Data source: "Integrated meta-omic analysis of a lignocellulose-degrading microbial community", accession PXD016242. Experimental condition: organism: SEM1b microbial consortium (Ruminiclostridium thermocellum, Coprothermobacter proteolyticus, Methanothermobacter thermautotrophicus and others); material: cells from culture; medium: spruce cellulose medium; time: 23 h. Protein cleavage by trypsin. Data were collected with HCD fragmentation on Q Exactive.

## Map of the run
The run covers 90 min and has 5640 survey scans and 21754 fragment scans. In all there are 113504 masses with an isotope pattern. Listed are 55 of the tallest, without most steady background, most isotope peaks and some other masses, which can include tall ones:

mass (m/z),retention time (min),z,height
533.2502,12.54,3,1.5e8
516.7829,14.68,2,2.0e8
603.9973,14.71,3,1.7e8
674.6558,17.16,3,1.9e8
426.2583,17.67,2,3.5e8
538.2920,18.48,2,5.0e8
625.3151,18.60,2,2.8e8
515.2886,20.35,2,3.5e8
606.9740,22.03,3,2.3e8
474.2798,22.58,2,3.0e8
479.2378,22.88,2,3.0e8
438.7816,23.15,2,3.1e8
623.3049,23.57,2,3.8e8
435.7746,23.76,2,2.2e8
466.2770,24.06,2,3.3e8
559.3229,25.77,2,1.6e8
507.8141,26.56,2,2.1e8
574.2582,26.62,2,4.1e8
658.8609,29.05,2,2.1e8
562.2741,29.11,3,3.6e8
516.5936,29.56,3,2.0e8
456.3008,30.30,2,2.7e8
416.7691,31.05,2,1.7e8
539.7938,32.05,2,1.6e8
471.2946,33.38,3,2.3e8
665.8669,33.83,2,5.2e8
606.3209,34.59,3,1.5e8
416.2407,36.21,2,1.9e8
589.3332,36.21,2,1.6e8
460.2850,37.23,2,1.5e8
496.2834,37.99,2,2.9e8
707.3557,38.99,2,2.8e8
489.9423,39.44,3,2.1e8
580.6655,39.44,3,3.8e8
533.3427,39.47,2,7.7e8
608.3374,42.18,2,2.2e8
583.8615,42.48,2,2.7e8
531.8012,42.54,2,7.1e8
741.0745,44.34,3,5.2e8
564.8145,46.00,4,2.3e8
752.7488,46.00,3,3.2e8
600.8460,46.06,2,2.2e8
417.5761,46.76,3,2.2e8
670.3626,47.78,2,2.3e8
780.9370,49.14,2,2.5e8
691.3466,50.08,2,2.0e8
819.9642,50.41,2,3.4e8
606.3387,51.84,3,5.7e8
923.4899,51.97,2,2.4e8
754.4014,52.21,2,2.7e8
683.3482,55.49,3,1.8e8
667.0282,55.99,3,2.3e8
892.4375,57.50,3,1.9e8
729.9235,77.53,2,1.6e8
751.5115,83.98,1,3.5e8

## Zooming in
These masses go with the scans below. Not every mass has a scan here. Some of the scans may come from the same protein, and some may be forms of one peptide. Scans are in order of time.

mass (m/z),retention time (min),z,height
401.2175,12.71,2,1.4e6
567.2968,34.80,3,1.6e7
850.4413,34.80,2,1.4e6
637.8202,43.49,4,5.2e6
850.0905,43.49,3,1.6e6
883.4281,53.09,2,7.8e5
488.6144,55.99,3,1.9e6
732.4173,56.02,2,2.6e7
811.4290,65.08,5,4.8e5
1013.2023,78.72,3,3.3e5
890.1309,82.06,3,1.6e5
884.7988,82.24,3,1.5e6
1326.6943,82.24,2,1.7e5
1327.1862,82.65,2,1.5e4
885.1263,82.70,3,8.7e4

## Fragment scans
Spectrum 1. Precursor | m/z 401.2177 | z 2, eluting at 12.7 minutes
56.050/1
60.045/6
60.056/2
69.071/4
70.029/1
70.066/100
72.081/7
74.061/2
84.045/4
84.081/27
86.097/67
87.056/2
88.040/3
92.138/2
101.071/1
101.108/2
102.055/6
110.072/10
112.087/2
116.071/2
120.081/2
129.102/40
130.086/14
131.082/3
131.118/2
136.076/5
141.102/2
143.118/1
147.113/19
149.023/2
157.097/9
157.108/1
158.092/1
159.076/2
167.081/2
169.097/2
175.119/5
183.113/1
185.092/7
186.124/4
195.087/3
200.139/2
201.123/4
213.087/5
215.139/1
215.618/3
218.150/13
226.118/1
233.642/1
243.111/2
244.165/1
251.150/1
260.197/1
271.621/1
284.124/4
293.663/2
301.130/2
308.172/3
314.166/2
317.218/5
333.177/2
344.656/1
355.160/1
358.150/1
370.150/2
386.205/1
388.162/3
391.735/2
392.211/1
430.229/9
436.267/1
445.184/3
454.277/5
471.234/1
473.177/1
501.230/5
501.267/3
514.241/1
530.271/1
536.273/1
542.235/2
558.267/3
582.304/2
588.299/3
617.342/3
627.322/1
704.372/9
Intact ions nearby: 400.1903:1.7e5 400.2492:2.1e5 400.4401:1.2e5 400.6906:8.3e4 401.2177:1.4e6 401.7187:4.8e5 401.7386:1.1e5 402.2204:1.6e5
Peak labels:
  147.113 y1
  260.197 y2
  317.218 y3
  454.277 y4
  617.342 y5
  704.372 y6
  185.092 b2
  243.111 b4^2+
  542.235 b5
  271.621 b5^2+
  129.102 y1-H2O
  130.086 y1-NH3
  436.267 y4-H2O
  167.081 b2-H2O
  157.097 a2
  514.241 a5
  392.211 precursor-H2O^2+
  195.087 int HG
  301.130 int YH
  308.172 int HGL
  358.150 int YHG
  370.150 int SYH-H2O
  388.162 int SYH
  445.184 int SYHG
  471.234 int YHGL
  60.045 imm S
  70.066 imm P
  84.081 imm K-NH3
  86.097 imm L/I
  101.108 imm K
  110.072 imm H
  136.076 imm Y
Peptide: PSYHGLK
Match probability: 0.99

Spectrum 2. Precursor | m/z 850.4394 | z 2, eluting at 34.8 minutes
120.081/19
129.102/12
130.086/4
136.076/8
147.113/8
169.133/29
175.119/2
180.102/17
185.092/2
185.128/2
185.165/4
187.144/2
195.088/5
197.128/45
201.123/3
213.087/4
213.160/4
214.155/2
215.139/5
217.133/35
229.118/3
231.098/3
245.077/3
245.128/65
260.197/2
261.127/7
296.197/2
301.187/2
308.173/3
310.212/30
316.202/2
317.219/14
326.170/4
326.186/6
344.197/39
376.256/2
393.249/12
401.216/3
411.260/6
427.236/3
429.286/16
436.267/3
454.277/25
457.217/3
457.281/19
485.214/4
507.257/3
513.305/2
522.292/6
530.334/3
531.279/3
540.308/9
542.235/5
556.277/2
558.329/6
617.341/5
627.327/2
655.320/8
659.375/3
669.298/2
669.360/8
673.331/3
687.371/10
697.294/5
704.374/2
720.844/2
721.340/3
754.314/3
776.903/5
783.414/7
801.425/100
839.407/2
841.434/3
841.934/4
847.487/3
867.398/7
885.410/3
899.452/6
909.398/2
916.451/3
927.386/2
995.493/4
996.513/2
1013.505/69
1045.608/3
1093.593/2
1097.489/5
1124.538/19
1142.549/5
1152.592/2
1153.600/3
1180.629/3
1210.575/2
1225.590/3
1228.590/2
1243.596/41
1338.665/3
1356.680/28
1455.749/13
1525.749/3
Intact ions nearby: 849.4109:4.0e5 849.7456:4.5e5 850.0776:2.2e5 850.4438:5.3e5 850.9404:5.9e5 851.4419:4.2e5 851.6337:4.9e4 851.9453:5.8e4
Relative to scan 1, the neutral mass is about 898.44 Da heavier. The peaks in common include scan 1's y1, y2, y3, y4, y5 and y6. Shifted by that mass, divided by the ion's charge: that scan's b5^2+ to 720.844 (b13^2+ here).
Peak labels:
  147.113 y1
  260.197 y2
  317.219 y3
  454.277 y4
  617.341 y5
  704.374 y6
  801.425 y7
  401.216 y7^2+
  916.451 y8
  1013.505 y9
  507.257 y9^2+
  1142.549 y10
  1243.596 y11
  1356.680 y12
  1455.749 y13
  776.903 y14^2+
  245.128 b2
  344.197 b3
  457.281 b4
  558.329 b5
  687.371 b6
  899.452 b8
  996.513 b9
  720.844 b13^2+
  129.102 y1-H2O
  130.086 y1-NH3
  436.267 y4-H2O
  783.414 y7-H2O
  995.493 y9-H2O
  1124.538 y10-H2O
  1225.590 y11-H2O
  1338.665 y12-H2O
  326.186 b3-H2O
  669.360 b6-H2O
  1228.590 b11-H2O
  217.133 a2
  316.202 a3
  429.286 a4
  530.334 a5
  659.375 a6
  841.434 precursor-H2O^2+
  169.133 int PV-CO
  185.092 int PS
  185.165 int VL-CO
  187.144 int LT-CO
  195.088 int HG
  197.128 int PV
  213.087 int PD
  213.160 int VL
  215.139 int LT
  231.098 int TE
  308.173 int HGL
  310.212 int PVL
  411.260 int PVLT
  485.214 int PSYH
  542.235 int PSYHG
  655.320 int PSYHGL
  697.294 int PDPSYH
  120.081 imm F
  136.076 imm Y
  721.340 b13^2+ iso1
  841.934 precursor-H2O^2+ iso1
Peptide: FPVLTEPDPSYHGLK
Match probability: 0.99

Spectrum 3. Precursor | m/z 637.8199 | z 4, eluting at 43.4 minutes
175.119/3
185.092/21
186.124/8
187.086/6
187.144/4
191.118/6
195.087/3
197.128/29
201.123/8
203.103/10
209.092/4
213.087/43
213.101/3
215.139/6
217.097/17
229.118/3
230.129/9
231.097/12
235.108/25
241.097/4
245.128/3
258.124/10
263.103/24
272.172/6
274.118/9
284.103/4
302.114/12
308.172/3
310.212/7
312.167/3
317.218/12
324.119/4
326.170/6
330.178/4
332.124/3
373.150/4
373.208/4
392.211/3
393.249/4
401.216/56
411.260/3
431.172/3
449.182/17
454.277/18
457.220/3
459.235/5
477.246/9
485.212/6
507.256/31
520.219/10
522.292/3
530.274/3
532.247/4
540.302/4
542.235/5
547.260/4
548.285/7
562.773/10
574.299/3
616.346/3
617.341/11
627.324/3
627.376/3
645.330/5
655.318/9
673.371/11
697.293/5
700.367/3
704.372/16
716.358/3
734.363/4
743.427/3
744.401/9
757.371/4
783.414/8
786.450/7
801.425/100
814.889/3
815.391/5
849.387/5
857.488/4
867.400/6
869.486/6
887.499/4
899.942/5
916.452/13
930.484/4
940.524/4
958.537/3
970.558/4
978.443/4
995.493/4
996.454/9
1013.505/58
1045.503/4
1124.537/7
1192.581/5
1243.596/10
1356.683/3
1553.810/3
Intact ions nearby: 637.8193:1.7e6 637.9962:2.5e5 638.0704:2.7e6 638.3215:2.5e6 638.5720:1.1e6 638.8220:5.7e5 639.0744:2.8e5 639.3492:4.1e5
Relative to scan 2, the neutral mass is about 848.39 Da heavier. The peaks in common include that scan's y6, y7, y7^2+, y8, y9, y9^2+, y11 and y12. Moved by the same mass: that scan's b3 to 1192.581 (b11 here).
Peak labels:
  317.218 y3
  454.277 y4
  617.341 y5
  704.372 y6
  801.425 y7
  401.216 y7^2+
  916.452 y8
  1013.505 y9
  507.256 y9^2+
  1243.596 y11
  1356.683 y12
  263.103 b2
  449.182 b3
  520.219 b4
  849.387 b8
  996.454 b9
  547.260 b10^2+
  1192.581 b11
  783.414 y7-H2O
  392.211 y7-H2O^2+
  995.493 y9-H2O
  1124.537 y10-H2O
  562.773 y10-H2O^2+
  431.172 b3-H2O
  978.443 b9-H2O
  235.108 a2
  185.092 int PS
  186.124 int GK
  187.144 int LT-CO
  195.087 int HG
  197.128 int PV
  203.103 int TE-CO
  213.087 int PD
  215.139 int LT
  230.129 int WA-CO
  231.097 int TE
  245.128 int FP
  258.124 int WA
  274.118 int DW-CO
  302.114 int DW
  308.172 int HGL
  310.212 int PVL
  330.178 int GSGK
  373.150 int DWA
  411.260 int PVLT
  485.212 int PSYH
  540.302 int PVLTE
  542.235 int PSYHG
  655.318 int PSYHGL
  697.293 int PDPSYH
Peptide: FDWAGSGKFPVLTEPDPSYHGLK
Match probability: 0.99

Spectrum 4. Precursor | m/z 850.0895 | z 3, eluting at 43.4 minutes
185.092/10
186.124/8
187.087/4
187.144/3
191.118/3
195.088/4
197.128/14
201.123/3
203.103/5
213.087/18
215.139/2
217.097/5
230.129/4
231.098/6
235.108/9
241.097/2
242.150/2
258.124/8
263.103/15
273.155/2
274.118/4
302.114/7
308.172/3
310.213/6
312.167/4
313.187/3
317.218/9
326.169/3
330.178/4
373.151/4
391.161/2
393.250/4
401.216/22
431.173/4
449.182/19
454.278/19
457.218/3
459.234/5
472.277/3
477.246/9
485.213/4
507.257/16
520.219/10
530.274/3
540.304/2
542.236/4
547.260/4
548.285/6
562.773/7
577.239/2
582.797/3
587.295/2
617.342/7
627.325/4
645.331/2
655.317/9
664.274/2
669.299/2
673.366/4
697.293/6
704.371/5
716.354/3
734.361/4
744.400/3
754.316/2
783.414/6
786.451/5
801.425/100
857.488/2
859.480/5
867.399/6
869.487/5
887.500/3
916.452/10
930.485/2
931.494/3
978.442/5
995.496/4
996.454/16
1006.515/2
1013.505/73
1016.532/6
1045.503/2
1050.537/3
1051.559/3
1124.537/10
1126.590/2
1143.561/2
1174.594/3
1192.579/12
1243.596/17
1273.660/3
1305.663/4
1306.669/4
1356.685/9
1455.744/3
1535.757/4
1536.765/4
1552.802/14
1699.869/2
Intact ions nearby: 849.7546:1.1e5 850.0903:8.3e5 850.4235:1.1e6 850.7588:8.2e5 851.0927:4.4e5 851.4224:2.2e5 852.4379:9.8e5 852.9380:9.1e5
The same neutral mass as scan 3, in a different charge state and at about the same time. Recurring here: that scan's y6, y7, y7^2+, y8, y9, y9^2+, y11 and y12.
Peak labels:
  317.218 y3
  454.278 y4
  617.342 y5
  704.371 y6
  801.425 y7
  401.216 y7^2+
  916.452 y8
  1013.505 y9
  507.257 y9^2+
  1243.596 y11
  1356.685 y12
  1455.744 y13
  1552.802 y14
  1699.869 y15
  1050.537 y20^2+
  263.103 b2
  449.182 b3
  520.219 b4
  577.239 b5
  664.274 b6
  996.454 b9
  547.260 b10^2+
  1192.579 b11
  1305.663 b12
  1535.757 b14
  783.414 y7-H2O
  995.496 y9-H2O
  1124.537 y10-H2O
  562.773 y10-H2O^2+
  1006.515 y19-NH3^2+
  431.173 b3-H2O
  978.442 b9-H2O
  235.108 a2
  185.092 int PS
  186.124 int GK
  187.144 int LT-CO
  195.088 int HG
  197.128 int PV
  203.103 int TE-CO
  213.087 int PD
  215.139 int LT
  230.129 int WA-CO
  231.098 int TE
  258.124 int WA
  273.155 int SGK
  274.118 int DW-CO
  302.114 int DW
  308.172 int HGL
  310.213 int PVL
  330.178 int GSGK
  373.151 int DWA
  485.213 int PSYH
  540.304 int PVLTE
  542.236 int PSYHG
  655.317 int PSYHGL
  697.293 int PDPSYH
  1306.669 b12 iso1
  1536.765 b14 iso1
Peptide: FDWAGSGKFPVLTEPDPSYHGLK
Match probability: 0.99

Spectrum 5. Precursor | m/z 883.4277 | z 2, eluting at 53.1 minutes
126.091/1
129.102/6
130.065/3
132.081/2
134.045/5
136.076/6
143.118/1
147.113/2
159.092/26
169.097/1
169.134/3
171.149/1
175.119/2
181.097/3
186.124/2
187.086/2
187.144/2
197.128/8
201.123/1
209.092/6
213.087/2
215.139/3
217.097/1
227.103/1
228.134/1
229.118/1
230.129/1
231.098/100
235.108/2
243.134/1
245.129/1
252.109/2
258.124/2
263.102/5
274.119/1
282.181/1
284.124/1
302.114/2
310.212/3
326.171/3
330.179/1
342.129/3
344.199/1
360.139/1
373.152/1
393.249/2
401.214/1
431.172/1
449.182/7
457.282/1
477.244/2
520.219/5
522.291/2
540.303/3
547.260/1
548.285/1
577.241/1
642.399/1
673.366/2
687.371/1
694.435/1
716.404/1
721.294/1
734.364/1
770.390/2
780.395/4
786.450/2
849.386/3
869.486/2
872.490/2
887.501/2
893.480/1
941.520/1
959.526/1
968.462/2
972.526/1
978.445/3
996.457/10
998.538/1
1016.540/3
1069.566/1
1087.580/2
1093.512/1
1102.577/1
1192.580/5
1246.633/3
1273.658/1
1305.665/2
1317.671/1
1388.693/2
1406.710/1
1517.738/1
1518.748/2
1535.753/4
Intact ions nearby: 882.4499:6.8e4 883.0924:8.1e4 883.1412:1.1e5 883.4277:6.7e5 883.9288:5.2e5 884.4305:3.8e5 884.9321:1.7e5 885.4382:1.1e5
Compared with scan 4, this peptide measures about 782.41 Da lighter. Shared peaks include that scan's b3, b4, b5, b9, b10^2+, b11, b12 and b14. Moved by the same mass: scan 4's y8 to 134.045 (y1 here), y9 to 231.098 (y2 here), y14 to 770.390 (y7 here).
Peak labels:
  134.045 y1
  231.098 y2
  360.139 y3
  770.390 y7
  1102.577 y10
  1246.633 y12
  1317.671 y13
  263.102 b2
  449.182 b3
  520.219 b4
  577.241 b5
  721.294 b7
  849.386 b8
  996.457 b9
  1093.512 b10
  547.260 b10^2+
  1192.580 b11
  1305.665 b12
  1406.710 b13
  1535.753 b14
  213.087 y2-H2O
  342.129 y3-H2O
  431.172 b3-H2O
  978.445 b9-H2O
  1388.693 b13-H2O
  1517.738 b14-H2O
  235.108 a2
  968.462 a9
  169.134 int PV-CO
  186.124 int GK
  187.144 int LT-CO
  197.128 int PV
  209.092 int EP-H2O
  215.139 int LT
  227.103 int EP
  230.129 int WA-CO
  245.129 int FP
  258.124 int WA
  274.119 int DW-CO
  302.114 int DW
  310.212 int PVL
  330.179 int GSGK
  344.199 int FPV
  373.152 int DWA
  457.282 int FPVL
  540.303 int PVLTE
  159.092 imm W
  1518.748 b14-H2O iso1
Peptide: FDWAGSGKFPVLTEPD
Match probability: 0.99

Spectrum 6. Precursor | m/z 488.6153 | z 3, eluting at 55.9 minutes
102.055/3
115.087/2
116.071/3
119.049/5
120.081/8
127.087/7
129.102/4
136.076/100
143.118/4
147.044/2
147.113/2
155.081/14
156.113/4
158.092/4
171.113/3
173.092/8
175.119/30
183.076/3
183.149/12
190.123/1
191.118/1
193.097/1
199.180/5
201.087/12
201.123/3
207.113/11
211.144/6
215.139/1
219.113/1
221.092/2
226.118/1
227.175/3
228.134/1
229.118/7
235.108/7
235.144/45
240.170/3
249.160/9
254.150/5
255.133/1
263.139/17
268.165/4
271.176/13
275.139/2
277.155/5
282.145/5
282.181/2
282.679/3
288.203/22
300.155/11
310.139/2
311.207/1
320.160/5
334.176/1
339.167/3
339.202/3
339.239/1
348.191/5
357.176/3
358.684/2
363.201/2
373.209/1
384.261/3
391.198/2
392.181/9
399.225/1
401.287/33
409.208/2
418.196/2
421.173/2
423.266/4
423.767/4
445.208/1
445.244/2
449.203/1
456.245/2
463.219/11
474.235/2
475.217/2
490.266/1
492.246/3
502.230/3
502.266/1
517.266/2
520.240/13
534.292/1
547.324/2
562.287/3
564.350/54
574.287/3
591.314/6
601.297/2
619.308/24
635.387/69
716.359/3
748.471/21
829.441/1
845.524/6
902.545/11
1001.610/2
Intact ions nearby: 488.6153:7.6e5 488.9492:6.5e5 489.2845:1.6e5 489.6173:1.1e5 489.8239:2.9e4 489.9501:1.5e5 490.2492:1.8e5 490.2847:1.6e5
Peak labels:
  175.119 y1
  288.203 y2
  401.287 y3
  564.350 y4
  282.679 y4^2+
  635.387 y5
  748.471 y6
  845.524 y7
  423.266 y7^2+
  902.545 y8
  1001.610 y9
  263.139 b2
  392.181 b3
  463.219 b4
  562.287 b5
  619.308 b6
  716.359 b7
  829.441 b8
  158.092 y1-NH3
  271.176 y2-NH3
  384.261 y3-NH3
  547.324 y4-NH3
  445.208 b4-H2O
  601.297 b6-H2O
  235.144 a2
  534.292 a5
  591.314 a6
  127.087 int GP-CO
  143.118 int AV-CO
  155.081 int GP
  171.113 int AV
  173.092 int EA-CO
  183.076 int EA-H2O
  183.149 int PL-CO
  199.180 int II-CO
  201.087 int EA
  201.123 int VE-CO
  207.113 int AY-CO
  211.144 int PL
  227.175 int II
  228.134 int AVG
  229.118 int VE
  235.108 int AY
  249.160 int YI-CO
  254.150 int VGP
  268.165 int GPL
  277.155 int YI
  282.145 int VEA-H2O
  282.181 int PLA
  300.155 int VEA
  339.202 int GPLA
  348.191 int LAY
  357.176 int EAVG
  399.225 int VEAV
  445.244 int PLAY
  102.055 imm E
  136.076 imm Y
  423.767 y7^2+ iso1
Peptide: YVEAVGPLAYIIR
Match probability: 0.99

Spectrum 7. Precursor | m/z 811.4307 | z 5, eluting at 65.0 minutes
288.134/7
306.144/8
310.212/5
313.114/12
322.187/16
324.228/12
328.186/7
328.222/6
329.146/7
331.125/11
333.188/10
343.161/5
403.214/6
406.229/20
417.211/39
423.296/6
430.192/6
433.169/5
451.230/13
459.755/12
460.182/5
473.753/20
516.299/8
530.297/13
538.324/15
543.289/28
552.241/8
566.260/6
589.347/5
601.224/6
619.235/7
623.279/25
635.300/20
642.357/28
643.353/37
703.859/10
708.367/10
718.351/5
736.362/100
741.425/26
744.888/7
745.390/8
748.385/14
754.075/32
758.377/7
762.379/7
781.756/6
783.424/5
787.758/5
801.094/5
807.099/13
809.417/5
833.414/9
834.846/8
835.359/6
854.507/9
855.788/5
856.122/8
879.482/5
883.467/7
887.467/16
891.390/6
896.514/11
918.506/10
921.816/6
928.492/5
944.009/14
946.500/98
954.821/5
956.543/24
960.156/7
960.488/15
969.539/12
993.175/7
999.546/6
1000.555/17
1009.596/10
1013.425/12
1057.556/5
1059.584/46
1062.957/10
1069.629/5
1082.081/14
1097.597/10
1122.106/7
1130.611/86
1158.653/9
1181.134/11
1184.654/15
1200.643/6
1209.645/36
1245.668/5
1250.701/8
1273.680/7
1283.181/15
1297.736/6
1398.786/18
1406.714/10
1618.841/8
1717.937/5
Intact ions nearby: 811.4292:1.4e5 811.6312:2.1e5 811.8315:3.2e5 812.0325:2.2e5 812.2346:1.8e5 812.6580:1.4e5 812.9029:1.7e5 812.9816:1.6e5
Peak labels:
  406.229 y4
  543.289 y5
  642.357 y6
  741.425 y7
  854.507 y8
  969.539 y9
  1097.597 y11
  809.417 y15^2+
  887.467 y16^2+
  944.009 y17^2+
  1000.555 y18^2+
  1082.081 y19^2+
  1130.611 y20^2+
  754.075 y20^3+
  1181.134 y21^2+
  787.758 y21^3+
  1209.645 y22^2+
  1283.181 y23^2+
  855.788 y23^3+
  322.187 b3
  451.230 b4
  566.260 b5
  623.279 b6
  736.362 b7
  833.414 b8
  417.211 b8^2+
  946.500 b9
  473.753 b9^2+
  1059.584 b10
  530.297 b10^2+
  1158.653 b11
  1273.680 b12
  744.888 b14^2+
  1122.106 y20-NH3^2+
  1200.643 y22-H2O^2+
  718.351 b7-H2O
  928.492 b9-H2O
  708.367 a7
  918.506 a9
  288.134 int TFG-H2O
  306.144 int TFG
  313.114 int DNT-H2O
  324.228 int IPL
  328.186 int IVD
  329.146 int VDN
  331.125 int DNT
  423.296 int PLIV
  430.192 int VDNT
  538.324 int PLIVD
  745.390 b14^2+ iso1
  856.122 y23^3+ iso1
Peptide: IAHEN(deam)GIPLIVDNTFGTPYLIRPFEFGADIVVHSATK
Match probability: 0.98

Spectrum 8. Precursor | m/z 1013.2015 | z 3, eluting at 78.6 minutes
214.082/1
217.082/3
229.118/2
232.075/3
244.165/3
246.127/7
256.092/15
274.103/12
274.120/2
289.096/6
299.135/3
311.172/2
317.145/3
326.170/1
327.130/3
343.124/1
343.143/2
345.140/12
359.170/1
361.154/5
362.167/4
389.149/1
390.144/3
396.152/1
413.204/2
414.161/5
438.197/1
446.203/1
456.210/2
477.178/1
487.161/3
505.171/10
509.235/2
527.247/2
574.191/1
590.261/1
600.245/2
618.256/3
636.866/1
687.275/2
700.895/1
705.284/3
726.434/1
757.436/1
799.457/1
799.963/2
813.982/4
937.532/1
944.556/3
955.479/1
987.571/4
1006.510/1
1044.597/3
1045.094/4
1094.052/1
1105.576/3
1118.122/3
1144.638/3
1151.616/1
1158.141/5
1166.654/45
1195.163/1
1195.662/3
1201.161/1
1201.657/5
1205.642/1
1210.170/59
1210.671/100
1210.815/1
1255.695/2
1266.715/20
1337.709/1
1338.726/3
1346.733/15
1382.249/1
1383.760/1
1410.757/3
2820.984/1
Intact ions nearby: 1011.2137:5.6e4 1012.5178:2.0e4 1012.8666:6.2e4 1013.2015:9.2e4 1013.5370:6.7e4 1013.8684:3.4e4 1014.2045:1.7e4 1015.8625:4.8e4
Peak labels:
  636.866 y11^2+
  700.895 y12^2+
  757.436 y13^2+
  813.982 y14^2+
  987.571 y17^2+
  1044.597 y18^2+
  1118.122 y19^2+
  1166.654 y20^2+
  1210.170 y21^2+
  1266.715 y22^2+
  1346.733 y23^2+
  1382.249 y24^2+
  1410.757 y25^2+
  217.082 b2
  274.103 b3
  345.140 b4
  505.171 b5
  618.256 b6
  705.284 b7
  1255.695 y11-NH3
  1383.760 y12-NH3
  1158.141 y20-NH3^2+
  1201.161 y21-H2O^2+
  1201.657 y21-NH3^2+
  1337.709 y23-H2O^2+
  256.092 b3-H2O
  327.130 b4-H2O
  487.161 b5-H2O
  600.245 b6-H2O
  687.275 b7-H2O
  317.145 a4
  477.178 a5
  590.261 a6
  229.118 int VE
  232.075 int AC(cam)
  246.127 int C(cam)I-CO
  274.120 int C(cam)I
  289.096 int GAC(cam)
  343.143 int C(cam)IS-H2O
  359.170 int PFN
  361.154 int C(cam)IS
  390.144 int TGAC(cam)
  446.203 int SPFN
  1045.094 y18^2+ iso1
  1210.671 y21^2+ iso1
Peptide: DTGAC(cam)ISPFNSFLLLQGLETLSLRVER with an M+1 precursor
Match probability: 0.99

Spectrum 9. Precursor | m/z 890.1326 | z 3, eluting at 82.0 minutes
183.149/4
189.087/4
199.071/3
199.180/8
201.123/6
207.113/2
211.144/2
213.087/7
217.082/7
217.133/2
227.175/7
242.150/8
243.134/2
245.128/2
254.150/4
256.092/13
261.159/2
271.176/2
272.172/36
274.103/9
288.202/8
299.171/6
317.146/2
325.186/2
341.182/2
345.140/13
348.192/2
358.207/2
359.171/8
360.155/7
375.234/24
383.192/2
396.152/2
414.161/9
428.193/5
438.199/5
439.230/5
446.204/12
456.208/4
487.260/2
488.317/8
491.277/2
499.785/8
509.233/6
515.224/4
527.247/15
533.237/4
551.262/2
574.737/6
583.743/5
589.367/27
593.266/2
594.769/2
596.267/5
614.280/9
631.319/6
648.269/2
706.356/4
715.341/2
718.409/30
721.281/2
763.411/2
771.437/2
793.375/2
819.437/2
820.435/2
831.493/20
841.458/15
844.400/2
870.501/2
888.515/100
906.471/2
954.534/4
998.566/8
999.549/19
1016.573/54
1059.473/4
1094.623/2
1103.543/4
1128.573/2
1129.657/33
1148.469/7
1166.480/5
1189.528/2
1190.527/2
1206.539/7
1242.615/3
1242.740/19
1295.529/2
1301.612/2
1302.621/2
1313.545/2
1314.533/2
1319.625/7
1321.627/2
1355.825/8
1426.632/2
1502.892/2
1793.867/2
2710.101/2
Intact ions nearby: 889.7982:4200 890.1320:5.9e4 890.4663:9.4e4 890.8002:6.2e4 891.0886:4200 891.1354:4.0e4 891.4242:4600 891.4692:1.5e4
Peak labels:
  288.202 y2
  375.234 y3
  488.317 y4
  589.367 y5
  718.409 y6
  831.493 y7
  888.515 y8
  1016.573 y9
  1129.657 y10
  1242.740 y11
  1355.825 y12
  1502.892 y13
  217.082 b2
  274.103 b3
  345.140 b4
  1166.480 b11
  1313.545 b12
  1426.632 b13
  271.176 y2-NH3
  358.207 y3-NH3
  870.501 y8-H2O
  998.566 y9-H2O
  999.549 y9-NH3
  499.785 y9-H2O^2+
  199.071 b2-H2O
  256.092 b3-H2O
  1148.469 b11-H2O
  1295.529 b12-H2O
  189.087 a2
  317.146 a4
  199.180 int LL-CO
  201.123 int IS
  227.175 int LL
  242.150 int LQ
  243.134 int LE
  261.159 int FL
  299.171 int LQG
  348.192 int SFL
Peptide: DTGAC(cam)ISP(ox)FNSFLLLQGLETLSLR
Match probability: 0.35
Next best: other (confidence 0.65)

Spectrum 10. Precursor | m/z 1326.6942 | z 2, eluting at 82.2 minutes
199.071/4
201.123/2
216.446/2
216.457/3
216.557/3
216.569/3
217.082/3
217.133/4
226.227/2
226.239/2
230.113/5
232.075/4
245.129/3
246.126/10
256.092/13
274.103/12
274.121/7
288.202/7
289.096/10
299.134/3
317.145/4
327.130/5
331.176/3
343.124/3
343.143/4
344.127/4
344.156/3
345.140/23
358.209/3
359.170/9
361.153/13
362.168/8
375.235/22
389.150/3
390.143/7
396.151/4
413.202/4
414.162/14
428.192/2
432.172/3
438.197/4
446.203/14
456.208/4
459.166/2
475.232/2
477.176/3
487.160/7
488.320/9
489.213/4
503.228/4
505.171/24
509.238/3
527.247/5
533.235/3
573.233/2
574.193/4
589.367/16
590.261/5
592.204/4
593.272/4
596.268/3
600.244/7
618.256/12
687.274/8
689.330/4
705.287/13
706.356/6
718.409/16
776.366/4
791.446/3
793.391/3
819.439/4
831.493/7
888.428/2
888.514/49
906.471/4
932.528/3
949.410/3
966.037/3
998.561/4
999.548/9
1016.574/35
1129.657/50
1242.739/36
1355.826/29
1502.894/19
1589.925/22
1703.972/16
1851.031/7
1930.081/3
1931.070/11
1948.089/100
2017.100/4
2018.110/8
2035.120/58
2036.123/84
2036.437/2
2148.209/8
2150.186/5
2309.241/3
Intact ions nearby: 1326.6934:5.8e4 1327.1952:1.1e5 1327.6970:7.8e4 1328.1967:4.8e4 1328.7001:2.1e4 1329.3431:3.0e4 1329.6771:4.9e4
Peak labels:
  288.202 y2
  375.235 y3
  488.320 y4
  589.367 y5
  718.409 y6
  831.493 y7
  888.514 y8
  1016.574 y9
  1129.657 y10
  1242.739 y11
  1355.826 y12
  1502.894 y13
  1589.925 y14
  1703.972 y15
  1851.031 y16
  1948.089 y17
  2035.120 y18
  2148.209 y19
  217.082 b2
  274.103 b3
  345.140 b4
  505.171 b5
  618.256 b6
  705.287 b7
  949.410 b9
  358.209 y3-NH3
  998.561 y9-H2O
  999.548 y9-NH3
  1930.081 y17-H2O
  1931.070 y17-NH3
  966.037 y17-NH3^2+
  2017.100 y18-H2O
  2018.110 y18-NH3
  199.071 b2-H2O
  256.092 b3-H2O
  327.130 b4-H2O
  487.160 b5-H2O
  600.244 b6-H2O
  687.274 b7-H2O
  317.145 a4
  477.176 a5
  590.261 a6
  201.123 int IS
  217.133 int PF-CO
  230.113 int TGA
  232.075 int AC(cam)
  245.129 int PF
  246.126 int C(cam)I-CO
  274.121 int C(cam)I
  289.096 int GAC(cam)
  343.143 int C(cam)IS-H2O
  359.170 int PFN
  361.153 int C(cam)IS
  390.143 int TGAC(cam)
  446.203 int SPFN
  593.272 int PFNSF
  706.356 int PFNSFL
  2036.123 y18 iso1
Peptide: DTGAC(cam)ISPFNSFLLLQGLETLSLR
Match probability: 0.99

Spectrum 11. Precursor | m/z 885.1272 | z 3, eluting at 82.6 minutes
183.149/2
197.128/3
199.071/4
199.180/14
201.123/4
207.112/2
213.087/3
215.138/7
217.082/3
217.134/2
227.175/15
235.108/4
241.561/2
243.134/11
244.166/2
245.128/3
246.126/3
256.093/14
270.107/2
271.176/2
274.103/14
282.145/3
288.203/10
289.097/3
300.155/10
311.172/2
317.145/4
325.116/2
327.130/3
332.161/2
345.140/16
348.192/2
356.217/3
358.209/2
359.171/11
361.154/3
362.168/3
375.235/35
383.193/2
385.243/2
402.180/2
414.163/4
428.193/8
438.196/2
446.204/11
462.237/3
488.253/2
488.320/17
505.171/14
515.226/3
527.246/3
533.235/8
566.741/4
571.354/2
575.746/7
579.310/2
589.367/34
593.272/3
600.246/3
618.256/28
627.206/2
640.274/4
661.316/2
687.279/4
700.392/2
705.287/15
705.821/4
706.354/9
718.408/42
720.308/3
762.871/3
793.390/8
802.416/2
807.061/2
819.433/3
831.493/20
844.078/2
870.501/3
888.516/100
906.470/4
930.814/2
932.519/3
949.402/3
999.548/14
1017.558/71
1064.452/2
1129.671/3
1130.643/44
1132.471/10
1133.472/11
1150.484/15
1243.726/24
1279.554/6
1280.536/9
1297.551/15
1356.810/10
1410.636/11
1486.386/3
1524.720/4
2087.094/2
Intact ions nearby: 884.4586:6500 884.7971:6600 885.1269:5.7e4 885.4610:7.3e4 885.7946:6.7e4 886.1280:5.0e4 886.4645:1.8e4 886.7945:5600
Against scan 10, the neutral mass is about 0.99 Da heavier. Shared peaks include that scan's b9, y2, y3, y4, y5, y6, y7 and y8. Moved by the same mass: scan 10's y9 to 1017.558, y10 to 1130.643, y11 to 1243.726, y12 to 1356.810.
Peak labels:
  288.203 y2
  375.235 y3
  488.320 y4
  589.367 y5
  718.408 y6
  831.493 y7
  888.516 y8
  1017.558 y9
  1130.643 y10
  1243.726 y11
  1356.810 y12
  217.082 b2
  274.103 b3
  345.140 b4
  505.171 b5
  618.256 b6
  705.287 b7
  949.402 b9
  1150.484 b11
  1297.551 b12
  1410.636 b13
  271.176 y2-NH3
  358.209 y3-NH3
  571.354 y5-H2O
  700.392 y6-H2O
  870.501 y8-H2O
  999.548 y9-H2O
  199.071 b2-H2O
  256.093 b3-H2O
  327.130 b4-H2O
  600.246 b6-H2O
  687.279 b7-H2O
  1132.471 b11-H2O
  1280.536 b12-NH3
  317.145 a4
  197.128 int TL-H2O
  199.180 int LL-CO
  201.123 int IS
  207.112 int SF-CO
  215.138 int TL
  217.134 int PF-CO
  227.175 int LL
  235.108 int SF
  243.134 int LQ(deam)
  245.128 int PF
  289.097 int GAC(cam)
  300.155 int LQ(deam)G
  332.161 int SPF
  348.192 int SFL
  356.217 int LLQ(deam)
  359.171 int PFN
  361.154 int C(cam)IS
  402.180 int GAC(cam)I
  446.204 int SPFN
  462.237 int NSFL
  593.272 int PFNSF
  706.354 int PFNSFL
  1133.472 b11-H2O iso1
Peptide: DTGAC(cam)ISPFNSFLLLQ(deam)GLETLSLR
Match probability: 0.99

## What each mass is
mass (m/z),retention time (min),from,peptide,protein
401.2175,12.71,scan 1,PSYHGLK,O-acetylhomoserine/O-acetylserine sulfhydrylase (A3DGI4)
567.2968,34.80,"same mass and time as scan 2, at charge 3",FPVLTEPDPSYHGLK,O-acetylhomoserine/O-acetylserine sulfhydrylase (A3DGI4)
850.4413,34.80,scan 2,FPVLTEPDPSYHGLK,O-acetylhomoserine/O-acetylserine sulfhydrylase (A3DGI4)
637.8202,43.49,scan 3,FDWAGSGKFPVLTEPDPSYHGLK,O-acetylhomoserine/O-acetylserine sulfhydrylase (A3DGI4)
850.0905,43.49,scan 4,FDWAGSGKFPVLTEPDPSYHGLK,O-acetylhomoserine/O-acetylserine sulfhydrylase (A3DGI4)
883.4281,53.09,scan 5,FDWAGSGKFPVLTEPD,O-acetylhomoserine/O-acetylserine sulfhydrylase (A3DGI4)
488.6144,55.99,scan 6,YVEAVGPLAYIIR,O-acetylhomoserine/O-acetylserine sulfhydrylase (A3DGI4)
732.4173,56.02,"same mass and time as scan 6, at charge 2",YVEAVGPLAYIIR,O-acetylhomoserine/O-acetylserine sulfhydrylase (A3DGI4)
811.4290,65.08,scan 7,IAHEN(deam)GIPLIVDNTFGTPYLIRPFEFGADIVVHSATK,O-acetylhomoserine/O-acetylserine sulfhydrylase (A3DGI4)
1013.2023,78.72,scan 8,DTGAC(cam)ISPFNSFLLLQGLETLSLRVER with an M+1 precursor,O-acetylhomoserine/O-acetylserine sulfhydrylase (A3DGI4)
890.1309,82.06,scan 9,DTGAC(cam)ISP(ox)FNSFLLLQGLETLSLR (only a guess),"O-acetylhomoserine/O-acetylserine sulfhydrylase (A3DGI4), if the peptide is right"
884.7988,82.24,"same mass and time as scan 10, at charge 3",DTGAC(cam)ISPFNSFLLLQGLETLSLR,O-acetylhomoserine/O-acetylserine sulfhydrylase (A3DGI4)
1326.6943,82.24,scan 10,DTGAC(cam)ISPFNSFLLLQGLETLSLR,O-acetylhomoserine/O-acetylserine sulfhydrylase (A3DGI4)
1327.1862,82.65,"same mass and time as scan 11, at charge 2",DTGAC(cam)ISPFNSFLLLQ(deam)GLETLSLR,O-acetylhomoserine/O-acetylserine sulfhydrylase (A3DGI4)
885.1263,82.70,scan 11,DTGAC(cam)ISPFNSFLLLQ(deam)GLETLSLR,O-acetylhomoserine/O-acetylserine sulfhydrylase (A3DGI4)

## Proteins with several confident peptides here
- Scans 1, 2, 3, 4, 5, 6, 7, 8, 10 and 11: 8 peptides of O-acetylhomoserine/O-acetylserine sulfhydrylase (Cthe_1842, A3DGI4, Acetivibrio thermocellus). These scans cover residues 173-209, 228-263 and 271-297 of its 430 residues. Scan 9 may belong here too.